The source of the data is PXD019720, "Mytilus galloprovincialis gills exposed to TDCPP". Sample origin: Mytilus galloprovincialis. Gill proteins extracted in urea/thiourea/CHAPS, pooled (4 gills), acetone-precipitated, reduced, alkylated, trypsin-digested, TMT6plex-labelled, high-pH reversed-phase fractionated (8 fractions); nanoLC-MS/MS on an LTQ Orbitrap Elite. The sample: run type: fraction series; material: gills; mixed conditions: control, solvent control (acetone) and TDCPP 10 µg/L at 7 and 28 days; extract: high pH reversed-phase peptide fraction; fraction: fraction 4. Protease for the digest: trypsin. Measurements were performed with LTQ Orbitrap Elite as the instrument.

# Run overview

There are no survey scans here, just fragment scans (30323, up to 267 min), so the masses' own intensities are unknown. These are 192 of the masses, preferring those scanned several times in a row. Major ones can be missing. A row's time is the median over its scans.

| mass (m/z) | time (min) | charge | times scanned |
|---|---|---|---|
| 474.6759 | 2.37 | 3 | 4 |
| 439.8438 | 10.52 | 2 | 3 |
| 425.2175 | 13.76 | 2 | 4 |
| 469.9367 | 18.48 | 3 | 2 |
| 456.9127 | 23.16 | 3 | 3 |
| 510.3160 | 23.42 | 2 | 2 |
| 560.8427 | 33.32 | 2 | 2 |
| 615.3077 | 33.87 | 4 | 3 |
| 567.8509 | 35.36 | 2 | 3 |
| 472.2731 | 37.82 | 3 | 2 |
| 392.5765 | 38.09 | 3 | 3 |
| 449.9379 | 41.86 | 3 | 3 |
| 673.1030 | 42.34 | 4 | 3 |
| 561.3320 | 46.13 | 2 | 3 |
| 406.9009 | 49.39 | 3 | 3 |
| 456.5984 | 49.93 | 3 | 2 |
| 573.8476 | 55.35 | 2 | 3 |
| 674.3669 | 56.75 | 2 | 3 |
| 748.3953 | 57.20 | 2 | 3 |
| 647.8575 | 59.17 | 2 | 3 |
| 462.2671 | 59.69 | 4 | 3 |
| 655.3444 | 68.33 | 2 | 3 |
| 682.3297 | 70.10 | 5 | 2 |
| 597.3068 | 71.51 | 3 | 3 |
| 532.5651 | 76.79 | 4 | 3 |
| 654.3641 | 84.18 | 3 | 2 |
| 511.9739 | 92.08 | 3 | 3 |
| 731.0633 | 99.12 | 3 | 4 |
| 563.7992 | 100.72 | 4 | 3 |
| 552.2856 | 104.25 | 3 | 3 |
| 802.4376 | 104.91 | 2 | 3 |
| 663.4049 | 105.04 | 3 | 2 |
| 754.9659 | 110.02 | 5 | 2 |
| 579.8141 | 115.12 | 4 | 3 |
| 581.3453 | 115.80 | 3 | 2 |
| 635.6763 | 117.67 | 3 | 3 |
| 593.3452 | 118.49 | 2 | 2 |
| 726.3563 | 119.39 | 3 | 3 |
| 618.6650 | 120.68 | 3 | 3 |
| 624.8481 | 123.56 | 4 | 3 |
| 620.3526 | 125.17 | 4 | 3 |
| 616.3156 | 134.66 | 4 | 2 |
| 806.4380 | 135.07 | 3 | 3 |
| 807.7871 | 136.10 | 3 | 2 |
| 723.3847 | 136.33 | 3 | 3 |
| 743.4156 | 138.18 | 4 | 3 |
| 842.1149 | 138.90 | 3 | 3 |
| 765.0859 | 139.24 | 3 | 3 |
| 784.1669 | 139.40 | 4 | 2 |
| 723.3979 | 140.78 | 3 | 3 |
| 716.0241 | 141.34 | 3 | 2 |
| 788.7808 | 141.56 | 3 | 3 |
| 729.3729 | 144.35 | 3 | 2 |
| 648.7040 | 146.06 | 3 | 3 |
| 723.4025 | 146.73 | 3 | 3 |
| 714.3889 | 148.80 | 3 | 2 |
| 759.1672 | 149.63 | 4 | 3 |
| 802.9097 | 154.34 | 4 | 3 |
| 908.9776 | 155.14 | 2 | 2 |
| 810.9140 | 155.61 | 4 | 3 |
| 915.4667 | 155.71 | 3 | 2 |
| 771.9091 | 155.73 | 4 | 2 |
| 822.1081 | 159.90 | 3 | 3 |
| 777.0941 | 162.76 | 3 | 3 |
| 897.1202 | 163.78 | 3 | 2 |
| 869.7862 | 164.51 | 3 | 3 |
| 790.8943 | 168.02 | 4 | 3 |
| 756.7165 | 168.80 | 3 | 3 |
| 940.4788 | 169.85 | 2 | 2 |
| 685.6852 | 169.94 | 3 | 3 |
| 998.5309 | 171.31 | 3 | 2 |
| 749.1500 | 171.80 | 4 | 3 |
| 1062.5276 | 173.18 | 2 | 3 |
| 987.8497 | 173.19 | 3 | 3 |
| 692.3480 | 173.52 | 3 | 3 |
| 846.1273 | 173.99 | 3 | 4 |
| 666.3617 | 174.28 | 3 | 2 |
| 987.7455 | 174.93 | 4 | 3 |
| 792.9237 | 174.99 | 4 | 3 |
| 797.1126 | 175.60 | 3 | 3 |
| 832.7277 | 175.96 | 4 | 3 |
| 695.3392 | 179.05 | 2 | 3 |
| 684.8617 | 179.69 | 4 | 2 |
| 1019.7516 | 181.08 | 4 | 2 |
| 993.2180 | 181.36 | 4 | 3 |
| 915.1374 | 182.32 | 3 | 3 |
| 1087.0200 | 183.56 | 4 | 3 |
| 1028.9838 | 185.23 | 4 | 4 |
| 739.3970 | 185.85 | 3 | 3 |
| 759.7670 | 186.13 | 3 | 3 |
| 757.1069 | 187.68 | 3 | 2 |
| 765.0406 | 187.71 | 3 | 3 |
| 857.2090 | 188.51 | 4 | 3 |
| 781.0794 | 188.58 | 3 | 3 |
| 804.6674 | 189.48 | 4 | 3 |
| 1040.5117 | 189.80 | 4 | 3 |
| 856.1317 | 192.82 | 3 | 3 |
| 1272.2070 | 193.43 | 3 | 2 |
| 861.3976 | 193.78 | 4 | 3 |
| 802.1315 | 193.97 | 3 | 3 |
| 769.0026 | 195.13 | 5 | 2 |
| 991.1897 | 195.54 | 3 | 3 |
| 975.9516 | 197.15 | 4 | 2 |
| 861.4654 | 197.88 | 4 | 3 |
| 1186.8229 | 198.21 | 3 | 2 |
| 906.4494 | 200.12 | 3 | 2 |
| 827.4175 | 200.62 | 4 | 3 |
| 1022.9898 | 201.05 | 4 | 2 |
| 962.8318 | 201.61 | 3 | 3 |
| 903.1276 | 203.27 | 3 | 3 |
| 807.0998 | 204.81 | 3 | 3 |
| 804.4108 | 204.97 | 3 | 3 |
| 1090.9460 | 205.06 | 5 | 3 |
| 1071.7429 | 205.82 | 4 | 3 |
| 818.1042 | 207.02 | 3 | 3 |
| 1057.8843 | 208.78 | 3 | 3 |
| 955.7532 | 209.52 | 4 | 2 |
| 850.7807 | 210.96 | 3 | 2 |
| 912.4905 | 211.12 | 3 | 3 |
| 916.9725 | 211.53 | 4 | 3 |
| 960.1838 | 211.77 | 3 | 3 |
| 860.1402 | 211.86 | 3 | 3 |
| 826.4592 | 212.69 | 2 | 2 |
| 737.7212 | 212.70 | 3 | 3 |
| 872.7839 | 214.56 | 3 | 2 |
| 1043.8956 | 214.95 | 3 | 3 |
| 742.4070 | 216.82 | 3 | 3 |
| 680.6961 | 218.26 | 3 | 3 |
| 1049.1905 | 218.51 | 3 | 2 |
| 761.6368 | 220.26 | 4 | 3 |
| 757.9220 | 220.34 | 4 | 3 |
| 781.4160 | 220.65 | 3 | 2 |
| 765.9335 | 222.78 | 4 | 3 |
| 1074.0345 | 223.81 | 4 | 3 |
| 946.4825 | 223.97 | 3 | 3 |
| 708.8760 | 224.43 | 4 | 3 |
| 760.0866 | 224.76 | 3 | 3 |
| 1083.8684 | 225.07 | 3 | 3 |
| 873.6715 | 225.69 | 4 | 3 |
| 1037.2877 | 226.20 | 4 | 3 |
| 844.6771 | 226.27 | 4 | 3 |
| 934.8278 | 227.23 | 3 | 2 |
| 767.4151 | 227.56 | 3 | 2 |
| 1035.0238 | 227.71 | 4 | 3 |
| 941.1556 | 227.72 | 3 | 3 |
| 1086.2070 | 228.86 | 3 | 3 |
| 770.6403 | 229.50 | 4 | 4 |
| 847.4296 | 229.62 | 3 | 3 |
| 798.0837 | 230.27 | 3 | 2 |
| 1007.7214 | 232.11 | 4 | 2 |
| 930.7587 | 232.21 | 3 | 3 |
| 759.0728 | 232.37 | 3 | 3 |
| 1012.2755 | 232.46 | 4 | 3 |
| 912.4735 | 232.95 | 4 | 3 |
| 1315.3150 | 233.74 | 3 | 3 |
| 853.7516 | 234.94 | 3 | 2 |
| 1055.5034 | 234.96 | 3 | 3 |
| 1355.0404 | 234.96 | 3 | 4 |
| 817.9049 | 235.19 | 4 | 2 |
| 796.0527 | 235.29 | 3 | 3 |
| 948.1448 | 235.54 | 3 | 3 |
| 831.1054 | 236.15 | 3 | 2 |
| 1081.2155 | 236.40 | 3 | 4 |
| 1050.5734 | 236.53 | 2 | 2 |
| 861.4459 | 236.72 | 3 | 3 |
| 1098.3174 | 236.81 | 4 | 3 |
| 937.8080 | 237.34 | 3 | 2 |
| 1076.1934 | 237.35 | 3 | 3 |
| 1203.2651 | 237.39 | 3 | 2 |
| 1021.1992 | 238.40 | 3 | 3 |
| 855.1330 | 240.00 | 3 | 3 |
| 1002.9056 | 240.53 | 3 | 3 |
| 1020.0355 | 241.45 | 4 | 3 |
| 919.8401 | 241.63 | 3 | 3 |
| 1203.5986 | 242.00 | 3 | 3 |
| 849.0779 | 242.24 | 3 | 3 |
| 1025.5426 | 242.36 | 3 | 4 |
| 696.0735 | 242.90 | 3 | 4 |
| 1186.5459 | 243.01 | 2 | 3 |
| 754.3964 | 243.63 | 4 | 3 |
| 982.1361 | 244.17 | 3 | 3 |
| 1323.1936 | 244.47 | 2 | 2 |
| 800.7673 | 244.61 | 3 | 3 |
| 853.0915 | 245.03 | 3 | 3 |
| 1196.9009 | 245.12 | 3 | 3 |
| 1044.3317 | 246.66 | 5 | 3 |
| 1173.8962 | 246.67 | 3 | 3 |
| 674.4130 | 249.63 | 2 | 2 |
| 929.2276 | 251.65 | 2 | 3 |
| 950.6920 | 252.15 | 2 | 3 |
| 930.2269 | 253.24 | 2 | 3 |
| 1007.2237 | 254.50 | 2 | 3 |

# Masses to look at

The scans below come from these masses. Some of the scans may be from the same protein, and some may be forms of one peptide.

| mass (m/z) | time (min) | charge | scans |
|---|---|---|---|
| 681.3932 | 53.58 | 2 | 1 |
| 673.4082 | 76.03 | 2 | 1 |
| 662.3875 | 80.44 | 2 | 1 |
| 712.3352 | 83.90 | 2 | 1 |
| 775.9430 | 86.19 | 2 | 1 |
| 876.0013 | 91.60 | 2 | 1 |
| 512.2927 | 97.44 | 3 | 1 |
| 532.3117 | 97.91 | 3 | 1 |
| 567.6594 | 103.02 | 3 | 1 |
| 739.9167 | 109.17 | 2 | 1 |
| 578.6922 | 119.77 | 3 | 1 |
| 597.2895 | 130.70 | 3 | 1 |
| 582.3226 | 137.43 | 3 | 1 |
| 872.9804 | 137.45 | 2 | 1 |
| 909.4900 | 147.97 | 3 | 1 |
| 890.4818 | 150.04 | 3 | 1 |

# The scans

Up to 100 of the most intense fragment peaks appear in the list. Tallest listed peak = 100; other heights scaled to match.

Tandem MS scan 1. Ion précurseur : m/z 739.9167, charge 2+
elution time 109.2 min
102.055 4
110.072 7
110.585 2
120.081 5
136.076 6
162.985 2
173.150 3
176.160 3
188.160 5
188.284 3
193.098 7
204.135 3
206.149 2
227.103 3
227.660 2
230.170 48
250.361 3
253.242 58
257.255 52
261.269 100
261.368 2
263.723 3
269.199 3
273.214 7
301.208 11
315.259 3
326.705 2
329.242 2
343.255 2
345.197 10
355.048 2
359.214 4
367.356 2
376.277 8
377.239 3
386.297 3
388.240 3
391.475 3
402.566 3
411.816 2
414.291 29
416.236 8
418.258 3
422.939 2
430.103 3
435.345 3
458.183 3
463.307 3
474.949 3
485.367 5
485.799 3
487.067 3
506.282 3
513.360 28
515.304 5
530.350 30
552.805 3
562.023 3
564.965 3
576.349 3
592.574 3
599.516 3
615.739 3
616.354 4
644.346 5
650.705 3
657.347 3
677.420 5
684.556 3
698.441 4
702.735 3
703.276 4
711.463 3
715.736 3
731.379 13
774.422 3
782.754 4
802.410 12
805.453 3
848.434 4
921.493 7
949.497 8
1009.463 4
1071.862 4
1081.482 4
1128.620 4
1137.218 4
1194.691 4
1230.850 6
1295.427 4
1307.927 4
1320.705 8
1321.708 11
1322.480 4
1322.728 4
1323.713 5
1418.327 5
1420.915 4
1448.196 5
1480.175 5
Leading candidate: [TMT6plex]-DAVESAFPGK[TMT6plex] (99%)
Source protein: a variant or close relative of Uncharacterized protein (MGAL_10B048713, A0A8B6BMQ0)
Annotation:
  102.055 imm E
  120.081 imm F
  230.170 cleaved tag
  345.197 b1
  376.277 y1
  388.240 a2
  416.236 b2
  515.304 b3
  530.350 y3
  616.354 a4
  644.346 b4
  677.420 y4
  731.379 b5
  774.422 a6
  802.410 b6

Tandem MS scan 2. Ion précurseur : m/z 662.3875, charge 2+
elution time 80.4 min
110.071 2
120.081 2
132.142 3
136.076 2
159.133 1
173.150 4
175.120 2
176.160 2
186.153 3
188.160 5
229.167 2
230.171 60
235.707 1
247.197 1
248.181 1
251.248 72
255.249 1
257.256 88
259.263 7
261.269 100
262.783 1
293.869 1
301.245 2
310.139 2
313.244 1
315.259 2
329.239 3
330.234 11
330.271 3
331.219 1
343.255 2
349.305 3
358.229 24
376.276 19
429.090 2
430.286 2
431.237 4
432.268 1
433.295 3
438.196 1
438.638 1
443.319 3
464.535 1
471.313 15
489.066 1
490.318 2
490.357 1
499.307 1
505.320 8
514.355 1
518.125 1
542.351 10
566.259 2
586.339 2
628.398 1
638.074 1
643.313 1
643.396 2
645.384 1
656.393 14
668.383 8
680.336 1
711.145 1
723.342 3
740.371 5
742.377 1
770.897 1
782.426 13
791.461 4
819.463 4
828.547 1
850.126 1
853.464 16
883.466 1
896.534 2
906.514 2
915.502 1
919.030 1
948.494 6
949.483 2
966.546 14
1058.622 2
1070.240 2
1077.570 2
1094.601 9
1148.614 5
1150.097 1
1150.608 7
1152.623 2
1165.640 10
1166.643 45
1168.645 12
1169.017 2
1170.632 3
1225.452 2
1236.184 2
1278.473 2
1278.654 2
Leading candidate: [TMT6plex]-QLANYEK[TMT6plex] (99%)
Source protein: Dynein regulatory complex subunit 4 (MGAL_10B047056, A0A8B6FMQ5)
Annotation:
  136.076 imm Y
  230.171 cleaved tag
  330.234 a1
  358.229 b1
  376.276 y1
  443.319 a2
  471.313 b2
  505.320 y2
  514.355 a3
  542.351 b3
  628.398 a4
  656.393 b4
  668.383 y3
  782.426 y4
  791.461 a5
  819.463 b5
  853.464 y5
  948.494 b6
  966.546 y6

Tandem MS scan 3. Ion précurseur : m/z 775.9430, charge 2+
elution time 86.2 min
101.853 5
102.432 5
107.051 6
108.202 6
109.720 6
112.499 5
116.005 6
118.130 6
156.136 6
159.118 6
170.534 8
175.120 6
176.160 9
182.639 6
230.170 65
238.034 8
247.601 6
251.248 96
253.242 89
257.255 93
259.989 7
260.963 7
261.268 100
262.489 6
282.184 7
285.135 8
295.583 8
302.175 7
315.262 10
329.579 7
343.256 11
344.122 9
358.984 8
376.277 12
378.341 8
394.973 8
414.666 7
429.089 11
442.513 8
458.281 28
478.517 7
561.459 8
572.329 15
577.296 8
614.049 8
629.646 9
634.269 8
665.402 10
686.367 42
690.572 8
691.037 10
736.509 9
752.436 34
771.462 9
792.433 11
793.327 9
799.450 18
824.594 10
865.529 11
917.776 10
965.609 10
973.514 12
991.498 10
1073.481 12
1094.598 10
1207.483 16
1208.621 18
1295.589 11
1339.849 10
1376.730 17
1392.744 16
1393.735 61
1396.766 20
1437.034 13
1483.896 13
Leading candidate: [TMT6plex]-LDNNISSTTK[TMT6plex] (99%)
Source protein: Transportin-3 (MGAL_10B075461, A0A8B6E227)
Annotation:
  230.170 cleaved tag
  315.262 a1
  343.256 b1
  376.277 y1
  458.281 b2
  572.329 b3
  665.402 y4
  686.367 b4
  752.436 y5
  799.450 b5
  973.514 b7
  1208.621 y9

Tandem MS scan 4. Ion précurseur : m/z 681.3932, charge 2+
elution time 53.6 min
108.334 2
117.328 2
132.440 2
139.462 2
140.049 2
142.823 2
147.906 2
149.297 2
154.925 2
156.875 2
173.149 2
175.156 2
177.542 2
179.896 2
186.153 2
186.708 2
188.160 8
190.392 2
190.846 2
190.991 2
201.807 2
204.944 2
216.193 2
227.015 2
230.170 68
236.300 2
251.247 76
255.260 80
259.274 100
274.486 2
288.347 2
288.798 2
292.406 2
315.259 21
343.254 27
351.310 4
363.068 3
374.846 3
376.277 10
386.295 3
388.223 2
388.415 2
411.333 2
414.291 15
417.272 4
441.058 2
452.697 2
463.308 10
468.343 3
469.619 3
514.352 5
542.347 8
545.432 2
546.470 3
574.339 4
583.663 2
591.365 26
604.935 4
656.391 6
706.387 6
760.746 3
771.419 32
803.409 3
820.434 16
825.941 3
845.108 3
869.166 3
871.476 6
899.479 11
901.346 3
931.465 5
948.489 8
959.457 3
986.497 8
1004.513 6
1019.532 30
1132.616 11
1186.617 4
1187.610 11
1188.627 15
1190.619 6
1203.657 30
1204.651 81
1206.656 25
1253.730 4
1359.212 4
Leading candidate: [TMT6plex]-LAQNDQSK[TMT6plex] (99%)
Source protein: Dynein regulatory complex subunit 4 (MGAL_10B047056, A0A8B6FMQ5)
Annotation:
  230.170 cleaved tag
  315.259 a1
  343.254 b1
  376.277 y1
  386.295 a2
  414.291 b2
  463.308 y2
  514.352 a3
  542.347 b3
  574.339 y3-NH3
  591.365 y3
  656.391 b4
  706.387 y4
  771.419 b5
  803.409 y5-NH3
  820.434 y5
  871.476 a6
  899.479 b6
  931.465 y6-NH3
  948.489 y6
  986.497 b7
  1019.532 y7

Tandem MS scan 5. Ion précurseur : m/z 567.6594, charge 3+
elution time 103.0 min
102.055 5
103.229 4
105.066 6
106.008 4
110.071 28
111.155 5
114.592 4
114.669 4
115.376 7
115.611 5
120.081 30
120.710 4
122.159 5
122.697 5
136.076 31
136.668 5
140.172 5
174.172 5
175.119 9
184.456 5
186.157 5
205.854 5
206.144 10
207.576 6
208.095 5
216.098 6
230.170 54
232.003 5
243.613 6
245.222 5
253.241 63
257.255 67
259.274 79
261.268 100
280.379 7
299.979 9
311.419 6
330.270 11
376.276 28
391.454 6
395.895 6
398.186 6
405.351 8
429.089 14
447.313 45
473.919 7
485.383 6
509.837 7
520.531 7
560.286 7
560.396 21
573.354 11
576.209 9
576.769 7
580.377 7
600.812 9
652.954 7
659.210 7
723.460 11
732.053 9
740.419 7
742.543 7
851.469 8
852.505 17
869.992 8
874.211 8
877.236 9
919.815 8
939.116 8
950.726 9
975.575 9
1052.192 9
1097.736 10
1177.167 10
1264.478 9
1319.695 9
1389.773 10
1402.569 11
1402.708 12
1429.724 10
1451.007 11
Leading candidate: no peptide assigned

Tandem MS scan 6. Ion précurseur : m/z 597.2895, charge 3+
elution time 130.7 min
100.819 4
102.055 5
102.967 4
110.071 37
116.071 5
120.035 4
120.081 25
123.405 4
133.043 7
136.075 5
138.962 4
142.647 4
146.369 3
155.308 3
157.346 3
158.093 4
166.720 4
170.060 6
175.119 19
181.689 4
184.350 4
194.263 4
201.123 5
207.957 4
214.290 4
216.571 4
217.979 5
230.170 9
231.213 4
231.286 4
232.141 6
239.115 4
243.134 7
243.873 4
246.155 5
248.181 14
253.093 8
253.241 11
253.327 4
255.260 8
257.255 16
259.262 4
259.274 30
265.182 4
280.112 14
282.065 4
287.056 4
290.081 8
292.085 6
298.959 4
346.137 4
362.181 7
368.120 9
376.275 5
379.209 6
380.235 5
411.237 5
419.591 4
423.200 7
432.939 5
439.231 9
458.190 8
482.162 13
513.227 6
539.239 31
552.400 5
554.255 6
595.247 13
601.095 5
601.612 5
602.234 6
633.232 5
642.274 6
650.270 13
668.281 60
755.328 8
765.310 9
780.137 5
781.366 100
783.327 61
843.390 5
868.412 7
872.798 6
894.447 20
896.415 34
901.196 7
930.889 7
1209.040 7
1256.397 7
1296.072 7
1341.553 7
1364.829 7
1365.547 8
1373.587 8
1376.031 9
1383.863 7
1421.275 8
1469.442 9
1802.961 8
Leading candidate: TSIHDDNLLLEC[Carbamidomethyl]FGR (99%)
Source protein: EF-hand domain-containing protein (MGAL_10B062388, A0A8B6FT81)
Annotation:
  102.055 imm E
  110.071 imm H
  120.081 imm F
  133.043 imm C(cam)
  158.093 y1-NH3
  175.119 y1
  201.123 int SI
  232.141 y2
  243.134 int LE
  253.093 int HD
  290.081 int EC[Carbamidomethyl]
  362.181 y3-NH3
  368.120 int HDD
  379.209 y3
  411.237 a4
  439.231 b4
  458.190 int DDNL
  482.162 int HDDN
  539.239 y4
  554.255 b5
  650.270 y5-H2O
  668.281 y5
  755.328 a7
  765.310 b7-H2O
  781.366 y6
  783.327 b7
  868.412 a8
  894.447 y7
  896.415 b8

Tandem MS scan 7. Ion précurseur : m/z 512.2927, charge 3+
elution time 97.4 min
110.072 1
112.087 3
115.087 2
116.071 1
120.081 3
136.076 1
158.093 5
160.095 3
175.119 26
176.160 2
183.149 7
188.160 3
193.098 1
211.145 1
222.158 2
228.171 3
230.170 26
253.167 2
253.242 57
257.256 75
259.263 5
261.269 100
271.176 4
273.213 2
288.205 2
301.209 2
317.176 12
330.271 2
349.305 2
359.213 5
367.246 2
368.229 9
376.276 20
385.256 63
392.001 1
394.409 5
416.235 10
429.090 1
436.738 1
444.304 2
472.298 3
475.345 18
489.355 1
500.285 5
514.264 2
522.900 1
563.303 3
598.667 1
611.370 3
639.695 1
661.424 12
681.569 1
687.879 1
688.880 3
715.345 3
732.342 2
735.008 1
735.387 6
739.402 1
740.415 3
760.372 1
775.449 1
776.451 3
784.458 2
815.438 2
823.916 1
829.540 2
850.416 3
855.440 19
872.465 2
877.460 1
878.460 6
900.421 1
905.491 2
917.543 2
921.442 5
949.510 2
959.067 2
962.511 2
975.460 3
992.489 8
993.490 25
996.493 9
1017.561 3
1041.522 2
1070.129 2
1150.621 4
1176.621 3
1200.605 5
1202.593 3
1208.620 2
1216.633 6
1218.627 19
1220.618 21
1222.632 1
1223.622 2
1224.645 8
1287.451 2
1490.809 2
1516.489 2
Leading candidate: [TMT6plex]-ADFK[TMT6plex]DDPLR (99%)
Source protein: Uncharacterized protein (MGAL_10B048713, A0A8B6BMQ0)
Annotation:
  112.087 imm R-NH3
  120.081 imm F
  158.093 y1-NH3
  175.119 y1
  230.170 cleaved tag
  271.176 y2-NH3
  273.213 a1
  288.205 y2
  301.209 b1
  367.246 y3-H2O
  368.229 y3-NH3
  385.256 y3
  416.235 b2
  500.285 y4
  563.303 b3
  1150.621 b6

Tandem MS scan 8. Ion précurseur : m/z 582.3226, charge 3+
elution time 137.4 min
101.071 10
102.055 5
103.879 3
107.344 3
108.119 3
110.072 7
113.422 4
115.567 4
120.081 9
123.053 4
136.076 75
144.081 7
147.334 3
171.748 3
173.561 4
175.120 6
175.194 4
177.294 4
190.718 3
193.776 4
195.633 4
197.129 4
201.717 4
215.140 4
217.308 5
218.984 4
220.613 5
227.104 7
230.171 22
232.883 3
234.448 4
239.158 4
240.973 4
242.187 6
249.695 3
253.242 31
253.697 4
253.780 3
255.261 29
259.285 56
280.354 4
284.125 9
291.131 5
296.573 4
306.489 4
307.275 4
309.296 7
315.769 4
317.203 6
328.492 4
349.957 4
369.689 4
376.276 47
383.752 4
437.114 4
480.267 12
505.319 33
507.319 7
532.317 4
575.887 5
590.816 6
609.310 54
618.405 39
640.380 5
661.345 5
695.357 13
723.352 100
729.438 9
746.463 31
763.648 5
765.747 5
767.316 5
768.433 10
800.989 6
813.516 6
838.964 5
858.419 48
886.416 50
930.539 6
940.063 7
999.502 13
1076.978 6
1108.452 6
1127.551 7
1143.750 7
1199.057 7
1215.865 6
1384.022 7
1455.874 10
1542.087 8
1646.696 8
Leading candidate: [TMT6plex]-SYENYLQLEK[TMT6plex] (99%)
Source protein: Tryptophan 2,3-dioxygenase (MGAL_10B076364, A0A8B6BQB2)
Annotation:
  101.071 imm Q
  102.055 imm E
  136.076 imm Y
  230.171 cleaved tag
  317.203 b1
  376.276 y1
  480.267 b2
  505.319 y2
  609.310 b3
  618.405 y3
  695.357 a4
  723.352 b4
  729.438 y4-NH3
  746.463 y4
  858.419 a5
  886.416 b5
  999.502 b6
  1127.551 b7

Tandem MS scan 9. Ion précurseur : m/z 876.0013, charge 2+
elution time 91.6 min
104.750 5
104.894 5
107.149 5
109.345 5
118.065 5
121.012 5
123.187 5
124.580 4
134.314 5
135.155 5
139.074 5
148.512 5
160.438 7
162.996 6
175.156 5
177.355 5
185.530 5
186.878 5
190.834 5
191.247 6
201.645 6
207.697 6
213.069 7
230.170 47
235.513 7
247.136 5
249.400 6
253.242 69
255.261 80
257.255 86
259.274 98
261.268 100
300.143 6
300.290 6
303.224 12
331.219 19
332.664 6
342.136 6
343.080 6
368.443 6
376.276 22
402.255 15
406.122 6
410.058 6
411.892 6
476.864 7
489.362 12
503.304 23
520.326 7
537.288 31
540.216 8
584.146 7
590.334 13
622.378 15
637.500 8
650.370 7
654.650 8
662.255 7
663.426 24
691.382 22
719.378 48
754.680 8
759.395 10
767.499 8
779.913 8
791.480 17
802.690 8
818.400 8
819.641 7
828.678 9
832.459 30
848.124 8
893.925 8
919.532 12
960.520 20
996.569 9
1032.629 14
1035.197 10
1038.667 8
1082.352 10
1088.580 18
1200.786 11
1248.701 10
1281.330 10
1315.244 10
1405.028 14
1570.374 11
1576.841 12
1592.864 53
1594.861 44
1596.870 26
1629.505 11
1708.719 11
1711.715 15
Leading candidate: [TMT6plex]-TATSELQQSSLK[TMT6plex] (99%)
Source protein: Molecular chaperone DnaK (MGAL_10B029984, A0A8B6FW92)
Annotation:
  230.170 cleaved tag
  303.224 a1
  331.219 b1
  376.276 y1
  402.255 b2
  489.362 y2
  503.304 b3
  590.334 b4
  663.426 y4
  691.382 a5
  719.378 b5
  791.480 y5
  832.459 b6
  919.532 y6
  960.520 b7
  1032.629 y7
  1088.580 b8
  1248.701 y9

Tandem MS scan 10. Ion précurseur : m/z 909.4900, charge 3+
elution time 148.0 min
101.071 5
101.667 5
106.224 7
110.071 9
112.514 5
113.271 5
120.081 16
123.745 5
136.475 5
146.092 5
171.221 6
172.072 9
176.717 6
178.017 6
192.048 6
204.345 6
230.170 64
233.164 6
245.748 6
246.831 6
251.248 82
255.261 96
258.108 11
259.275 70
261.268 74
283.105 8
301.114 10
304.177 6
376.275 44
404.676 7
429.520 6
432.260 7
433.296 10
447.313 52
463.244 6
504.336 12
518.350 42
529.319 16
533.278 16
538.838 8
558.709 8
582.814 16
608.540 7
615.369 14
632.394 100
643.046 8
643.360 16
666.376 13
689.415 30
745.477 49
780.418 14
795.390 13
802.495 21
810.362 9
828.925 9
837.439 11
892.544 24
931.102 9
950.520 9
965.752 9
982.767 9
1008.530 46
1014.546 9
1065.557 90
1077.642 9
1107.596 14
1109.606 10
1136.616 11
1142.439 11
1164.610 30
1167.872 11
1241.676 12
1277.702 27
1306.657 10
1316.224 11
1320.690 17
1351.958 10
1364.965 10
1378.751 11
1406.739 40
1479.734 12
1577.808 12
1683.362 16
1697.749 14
Leading candidate: none found

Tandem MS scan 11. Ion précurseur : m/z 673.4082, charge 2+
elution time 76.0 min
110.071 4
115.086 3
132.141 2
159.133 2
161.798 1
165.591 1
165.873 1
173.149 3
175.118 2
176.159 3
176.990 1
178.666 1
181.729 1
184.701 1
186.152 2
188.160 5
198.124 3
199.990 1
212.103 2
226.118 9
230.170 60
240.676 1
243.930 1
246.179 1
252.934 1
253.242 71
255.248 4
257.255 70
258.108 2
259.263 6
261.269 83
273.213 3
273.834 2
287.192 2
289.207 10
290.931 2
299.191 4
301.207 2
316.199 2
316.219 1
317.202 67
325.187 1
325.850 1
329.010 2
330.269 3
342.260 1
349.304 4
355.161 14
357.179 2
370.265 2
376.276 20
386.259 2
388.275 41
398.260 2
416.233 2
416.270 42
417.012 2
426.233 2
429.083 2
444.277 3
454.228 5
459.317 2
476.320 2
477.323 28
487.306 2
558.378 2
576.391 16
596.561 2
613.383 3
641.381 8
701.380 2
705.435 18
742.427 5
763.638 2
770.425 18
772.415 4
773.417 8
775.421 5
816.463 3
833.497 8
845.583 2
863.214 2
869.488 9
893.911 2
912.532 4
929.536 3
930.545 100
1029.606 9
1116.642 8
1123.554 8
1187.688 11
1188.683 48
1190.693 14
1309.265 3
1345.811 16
Leading candidate: [TMT6plex]-SVPQEVTK[TMT6plex] (99%)
Source protein: Arrestin C-terminal-like domain-containing protein (MGAL_10B040211, A0A8B6CM54)
Annotation:
  198.124 int PQ-CO
  226.118 int PQ
  230.170 cleaved tag
  258.108 int QE
  289.207 a1
  317.202 b1
  325.187 int VPQ
  355.161 int PQE
  357.179 int QEV
  376.276 y1
  388.275 a2
  398.260 b2-H2O
  416.270 b2
  454.228 int VPQE
  459.317 y2-H2O
  477.323 y2
  558.378 y3-H2O
  576.391 y3
  613.383 a4
  641.381 b4
  705.435 y4
  742.427 a5
  770.425 b5
  816.463 y5-NH3
  833.497 y5
  869.488 b6
  912.532 y6-H2O
  930.545 y6
  1029.606 y7
  1345.811 prec

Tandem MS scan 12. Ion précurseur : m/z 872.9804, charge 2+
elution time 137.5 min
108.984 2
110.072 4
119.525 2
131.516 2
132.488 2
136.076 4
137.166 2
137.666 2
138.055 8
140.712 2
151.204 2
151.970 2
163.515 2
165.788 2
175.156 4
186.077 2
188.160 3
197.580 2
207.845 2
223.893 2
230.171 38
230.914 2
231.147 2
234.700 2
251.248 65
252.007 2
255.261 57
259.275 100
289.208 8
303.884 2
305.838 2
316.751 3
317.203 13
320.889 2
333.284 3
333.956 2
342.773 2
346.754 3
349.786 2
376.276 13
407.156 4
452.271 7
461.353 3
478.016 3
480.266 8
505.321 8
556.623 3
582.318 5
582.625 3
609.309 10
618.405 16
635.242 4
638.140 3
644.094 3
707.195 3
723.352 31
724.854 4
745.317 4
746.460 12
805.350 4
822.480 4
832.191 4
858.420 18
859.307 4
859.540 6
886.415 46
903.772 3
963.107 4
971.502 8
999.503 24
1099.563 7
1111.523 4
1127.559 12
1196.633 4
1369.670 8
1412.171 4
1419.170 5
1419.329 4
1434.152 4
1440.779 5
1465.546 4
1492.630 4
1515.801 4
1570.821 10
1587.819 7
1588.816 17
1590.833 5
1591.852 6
Same neutral mass as scan 8, at another charge and at about the same time. Recurring here: scan 8's b4, b5, b6, b7, y1, y2, y3 and y4.
Leading candidate: [TMT6plex]-SYENYLQLEK[TMT6plex] (99%)
Source protein: Tryptophan 2,3-dioxygenase (MGAL_10B076364, A0A8B6BQB2)
Annotation:
  136.076 imm Y
  230.171 cleaved tag
  289.208 a1
  317.203 b1
  376.276 y1
  407.156 int YEN
  452.271 a2
  480.266 b2
  505.321 y2
  609.309 b3
  618.405 y3
  723.352 b4
  746.460 y4
  858.420 a5
  859.540 y5
  886.415 b5
  971.502 a6
  999.503 b6
  1099.563 a7
  1127.559 b7

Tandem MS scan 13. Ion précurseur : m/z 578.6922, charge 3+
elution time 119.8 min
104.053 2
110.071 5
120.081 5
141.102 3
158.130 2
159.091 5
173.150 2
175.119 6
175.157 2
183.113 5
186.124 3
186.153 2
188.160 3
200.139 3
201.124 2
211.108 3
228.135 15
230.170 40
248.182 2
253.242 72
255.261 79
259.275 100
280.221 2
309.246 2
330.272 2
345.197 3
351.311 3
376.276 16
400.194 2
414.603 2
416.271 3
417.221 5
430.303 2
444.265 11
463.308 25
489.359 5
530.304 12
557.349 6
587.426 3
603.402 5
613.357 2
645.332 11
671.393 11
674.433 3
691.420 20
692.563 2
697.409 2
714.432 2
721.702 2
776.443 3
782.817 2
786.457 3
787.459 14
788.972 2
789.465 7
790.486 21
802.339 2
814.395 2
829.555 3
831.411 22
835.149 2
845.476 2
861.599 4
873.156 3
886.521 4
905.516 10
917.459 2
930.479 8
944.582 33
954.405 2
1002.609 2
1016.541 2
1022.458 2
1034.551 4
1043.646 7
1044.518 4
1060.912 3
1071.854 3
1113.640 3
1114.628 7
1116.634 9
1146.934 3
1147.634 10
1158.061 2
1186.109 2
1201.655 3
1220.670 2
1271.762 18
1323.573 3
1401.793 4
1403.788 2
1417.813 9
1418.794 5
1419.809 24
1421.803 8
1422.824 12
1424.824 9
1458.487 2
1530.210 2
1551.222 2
Leading candidate: [TMT6plex]-K[TMT6plex]LEDVLDSK[TMT6plex] (99%)
Source protein: Dynein regulatory complex subunit 4 (MGAL_10B047056, A0A8B6FMQ5)
Annotation:
  230.170 cleaved tag
  376.276 y1
  463.308 y2
  587.426 b1
  671.393 b8-NH3^2
  691.420 y4
  790.486 y5
  829.555 b3
  905.516 y6
  944.582 b4
  1016.541 y7-H2O
  1034.551 y7
  1043.646 b5
  1147.634 y8
  1271.762 b7

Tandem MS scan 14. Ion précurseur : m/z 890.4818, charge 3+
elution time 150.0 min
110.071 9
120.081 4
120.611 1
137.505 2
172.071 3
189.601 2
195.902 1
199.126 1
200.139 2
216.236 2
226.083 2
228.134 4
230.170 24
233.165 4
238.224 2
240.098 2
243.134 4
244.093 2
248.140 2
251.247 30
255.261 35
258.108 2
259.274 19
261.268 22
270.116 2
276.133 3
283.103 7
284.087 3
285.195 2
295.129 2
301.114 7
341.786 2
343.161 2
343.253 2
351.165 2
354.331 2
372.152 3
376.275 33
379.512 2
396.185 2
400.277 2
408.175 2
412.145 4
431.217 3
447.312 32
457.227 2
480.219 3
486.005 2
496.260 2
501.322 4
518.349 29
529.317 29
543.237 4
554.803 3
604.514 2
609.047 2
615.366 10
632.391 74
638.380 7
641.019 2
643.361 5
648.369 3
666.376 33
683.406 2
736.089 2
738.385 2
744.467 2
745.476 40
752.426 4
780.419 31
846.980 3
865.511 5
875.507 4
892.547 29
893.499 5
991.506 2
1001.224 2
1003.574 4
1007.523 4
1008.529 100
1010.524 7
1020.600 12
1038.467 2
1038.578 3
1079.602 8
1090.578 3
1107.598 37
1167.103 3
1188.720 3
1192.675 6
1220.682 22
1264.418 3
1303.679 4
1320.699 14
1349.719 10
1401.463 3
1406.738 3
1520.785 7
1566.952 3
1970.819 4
Leading candidate: [TMT6plex]-LGEHNIDVLEGNEQFINAAK[TMT6plex] (99%)
Source protein: Trypsin (P00761, Sus scrofa), a common contaminant
Annotation:
  110.071 imm H
  120.081 imm F
  172.071 int GN
  200.139 int NI-CO
  226.083 int NE-H2O
  228.134 int NI
  230.170 cleaved tag
  240.098 int EQ-H2O
  243.134 int LE
  244.093 int NE
  248.140 int QF-CO
  258.108 int EQ
  276.133 int QF
  283.103 int EGN-H2O
  301.114 int EGN
  343.161 int NID
  343.253 b1
  372.152 int NEQ
  376.275 y1
  400.277 b2
  447.312 y2
  457.227 int DVLE
  480.219 int HNID
  501.322 a3
  518.349 y3
  529.317 b3
  615.366 y4-NH3
  632.391 y4
  638.380 a4
  648.369 b4-H2O
  666.376 b4
  745.476 y5
  752.426 a5
  780.419 b5
  865.511 a6
  892.547 y6
  893.499 b6
  991.506 b7-NH3
  1003.574 y7-NH3
  1008.529 b7
  1010.524 b16-H2O^2
  1020.600 y7
  1079.602 a8
  1090.578 b8-NH3
  1107.598 b8
  1220.682 b9
  1303.679 y10-NH3
  1320.699 y10
  1349.719 b10
  1406.738 b11
  1520.785 b12

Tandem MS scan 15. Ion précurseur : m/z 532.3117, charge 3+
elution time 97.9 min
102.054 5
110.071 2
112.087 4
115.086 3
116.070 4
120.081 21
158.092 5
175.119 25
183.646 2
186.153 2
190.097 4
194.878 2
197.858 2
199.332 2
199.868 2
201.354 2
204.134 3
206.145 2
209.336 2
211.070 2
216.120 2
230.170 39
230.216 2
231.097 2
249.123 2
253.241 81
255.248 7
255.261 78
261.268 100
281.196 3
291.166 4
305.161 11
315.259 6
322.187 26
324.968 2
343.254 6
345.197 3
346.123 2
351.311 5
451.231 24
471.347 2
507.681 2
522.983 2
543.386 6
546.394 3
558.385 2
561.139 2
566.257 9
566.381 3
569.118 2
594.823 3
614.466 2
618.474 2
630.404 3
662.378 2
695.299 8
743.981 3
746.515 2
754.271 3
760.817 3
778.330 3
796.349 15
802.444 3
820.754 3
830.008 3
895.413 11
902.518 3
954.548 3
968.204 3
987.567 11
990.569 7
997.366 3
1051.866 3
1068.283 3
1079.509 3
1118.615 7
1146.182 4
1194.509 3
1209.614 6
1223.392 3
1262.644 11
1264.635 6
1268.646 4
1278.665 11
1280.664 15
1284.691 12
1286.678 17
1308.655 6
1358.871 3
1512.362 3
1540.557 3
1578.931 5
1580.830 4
Leading candidate: [TMT6plex]-LK[TMT6plex]VTEDEFR (99%)
Source protein: Dynein regulatory complex subunit 4 (MGAL_10B047056, A0A8B6FMQ5)
Annotation:
  102.054 imm E
  112.087 imm R-NH3
  120.081 imm F
  158.092 y1-NH3
  175.119 y1
  230.170 cleaved tag
  305.161 y2-NH3
  315.259 a1
  322.187 y2
  343.254 b1
  346.123 int TED
  451.231 y3
  558.385 int K[TMT6plex]VT
  566.257 y4
  695.299 y5
  778.330 y6-H2O
  796.349 y6
  895.413 y7

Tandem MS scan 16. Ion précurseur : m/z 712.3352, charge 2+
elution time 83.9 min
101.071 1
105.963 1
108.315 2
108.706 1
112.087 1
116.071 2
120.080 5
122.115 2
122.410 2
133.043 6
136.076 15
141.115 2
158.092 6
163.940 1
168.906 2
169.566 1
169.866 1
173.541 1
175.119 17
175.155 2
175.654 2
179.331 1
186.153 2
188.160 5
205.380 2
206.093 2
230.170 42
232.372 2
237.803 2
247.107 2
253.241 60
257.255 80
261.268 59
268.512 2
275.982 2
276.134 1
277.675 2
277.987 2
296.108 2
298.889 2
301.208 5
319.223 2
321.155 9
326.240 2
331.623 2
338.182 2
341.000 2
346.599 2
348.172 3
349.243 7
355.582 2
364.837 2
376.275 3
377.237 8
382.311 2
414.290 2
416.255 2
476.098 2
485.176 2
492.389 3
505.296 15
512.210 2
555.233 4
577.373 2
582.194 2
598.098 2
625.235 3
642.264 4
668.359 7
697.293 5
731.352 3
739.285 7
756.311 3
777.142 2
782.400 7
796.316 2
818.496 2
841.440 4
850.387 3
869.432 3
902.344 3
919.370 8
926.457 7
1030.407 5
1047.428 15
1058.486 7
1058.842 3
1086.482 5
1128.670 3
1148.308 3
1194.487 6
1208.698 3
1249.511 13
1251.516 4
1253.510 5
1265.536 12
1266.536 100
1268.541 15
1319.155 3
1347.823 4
Leading candidate: unassigned

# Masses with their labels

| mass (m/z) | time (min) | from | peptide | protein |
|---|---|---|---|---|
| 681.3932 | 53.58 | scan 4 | [TMT6plex]-LAQNDQSK[TMT6plex] | Dynein regulatory complex subunit 4 (A0A8B6FMQ5) |
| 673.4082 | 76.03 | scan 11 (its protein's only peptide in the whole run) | [TMT6plex]-SVPQEVTK[TMT6plex] | Arrestin C-terminal-like domain-containing protein (A0A8B6CM54) (rests on one peptide) |
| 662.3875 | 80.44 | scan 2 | [TMT6plex]-QLANYEK[TMT6plex] | Dynein regulatory complex subunit 4 (A0A8B6FMQ5) |
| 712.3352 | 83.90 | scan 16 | not assigned | - |
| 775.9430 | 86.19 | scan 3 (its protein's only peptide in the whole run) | [TMT6plex]-LDNNISSTTK[TMT6plex] | Transportin-3 (A0A8B6E227) (rests on one peptide) |
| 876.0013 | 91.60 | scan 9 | [TMT6plex]-TATSELQQSSLK[TMT6plex] | Molecular chaperone DnaK (A0A8B6FW92) |
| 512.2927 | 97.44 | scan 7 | [TMT6plex]-ADFK[TMT6plex]DDPLR | Uncharacterized protein (A0A8B6BMQ0) |
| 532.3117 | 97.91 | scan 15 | [TMT6plex]-LK[TMT6plex]VTEDEFR | Dynein regulatory complex subunit 4 (A0A8B6FMQ5) |
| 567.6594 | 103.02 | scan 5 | not assigned | - |
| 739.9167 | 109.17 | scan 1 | [TMT6plex]-DAVESAFPGK[TMT6plex] | a variant or close relative of Uncharacterized protein (A0A8B6BMQ0) |
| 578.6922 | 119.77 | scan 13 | [TMT6plex]-K[TMT6plex]LEDVLDSK[TMT6plex] | Dynein regulatory complex subunit 4 (A0A8B6FMQ5) |
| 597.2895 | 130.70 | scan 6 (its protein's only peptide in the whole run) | TSIHDDNLLLEC[Carbamidomethyl]FGR | EF-hand domain-containing protein (A0A8B6FT81) (rests on one peptide) |
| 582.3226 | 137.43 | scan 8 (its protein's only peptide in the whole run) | [TMT6plex]-SYENYLQLEK[TMT6plex] | Tryptophan 2,3-dioxygenase (A0A8B6BQB2) (rests on one peptide) |
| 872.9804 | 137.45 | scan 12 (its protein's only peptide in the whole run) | [TMT6plex]-SYENYLQLEK[TMT6plex] | Tryptophan 2,3-dioxygenase (A0A8B6BQB2) (rests on one peptide) |
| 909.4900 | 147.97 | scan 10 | not assigned | - |
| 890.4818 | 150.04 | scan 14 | [TMT6plex]-LGEHNIDVLEGNEQFINAAK[TMT6plex] | Trypsin (P00761) of Sus scrofa, a contaminant |

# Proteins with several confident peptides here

- Scans 1 and 7: 2 peptides of Uncharacterized protein (MGAL_10B048713, A0A8B6BMQ0) or of its close relatives.
- Scans 2, 4, 13 and 15: 4 peptides of Dynein regulatory complex subunit 4 (MGAL_10B047056, A0A8B6FMQ5). These scans cover residues 417-424, 587-593, 605-613 and 696-704 of its 769 residues.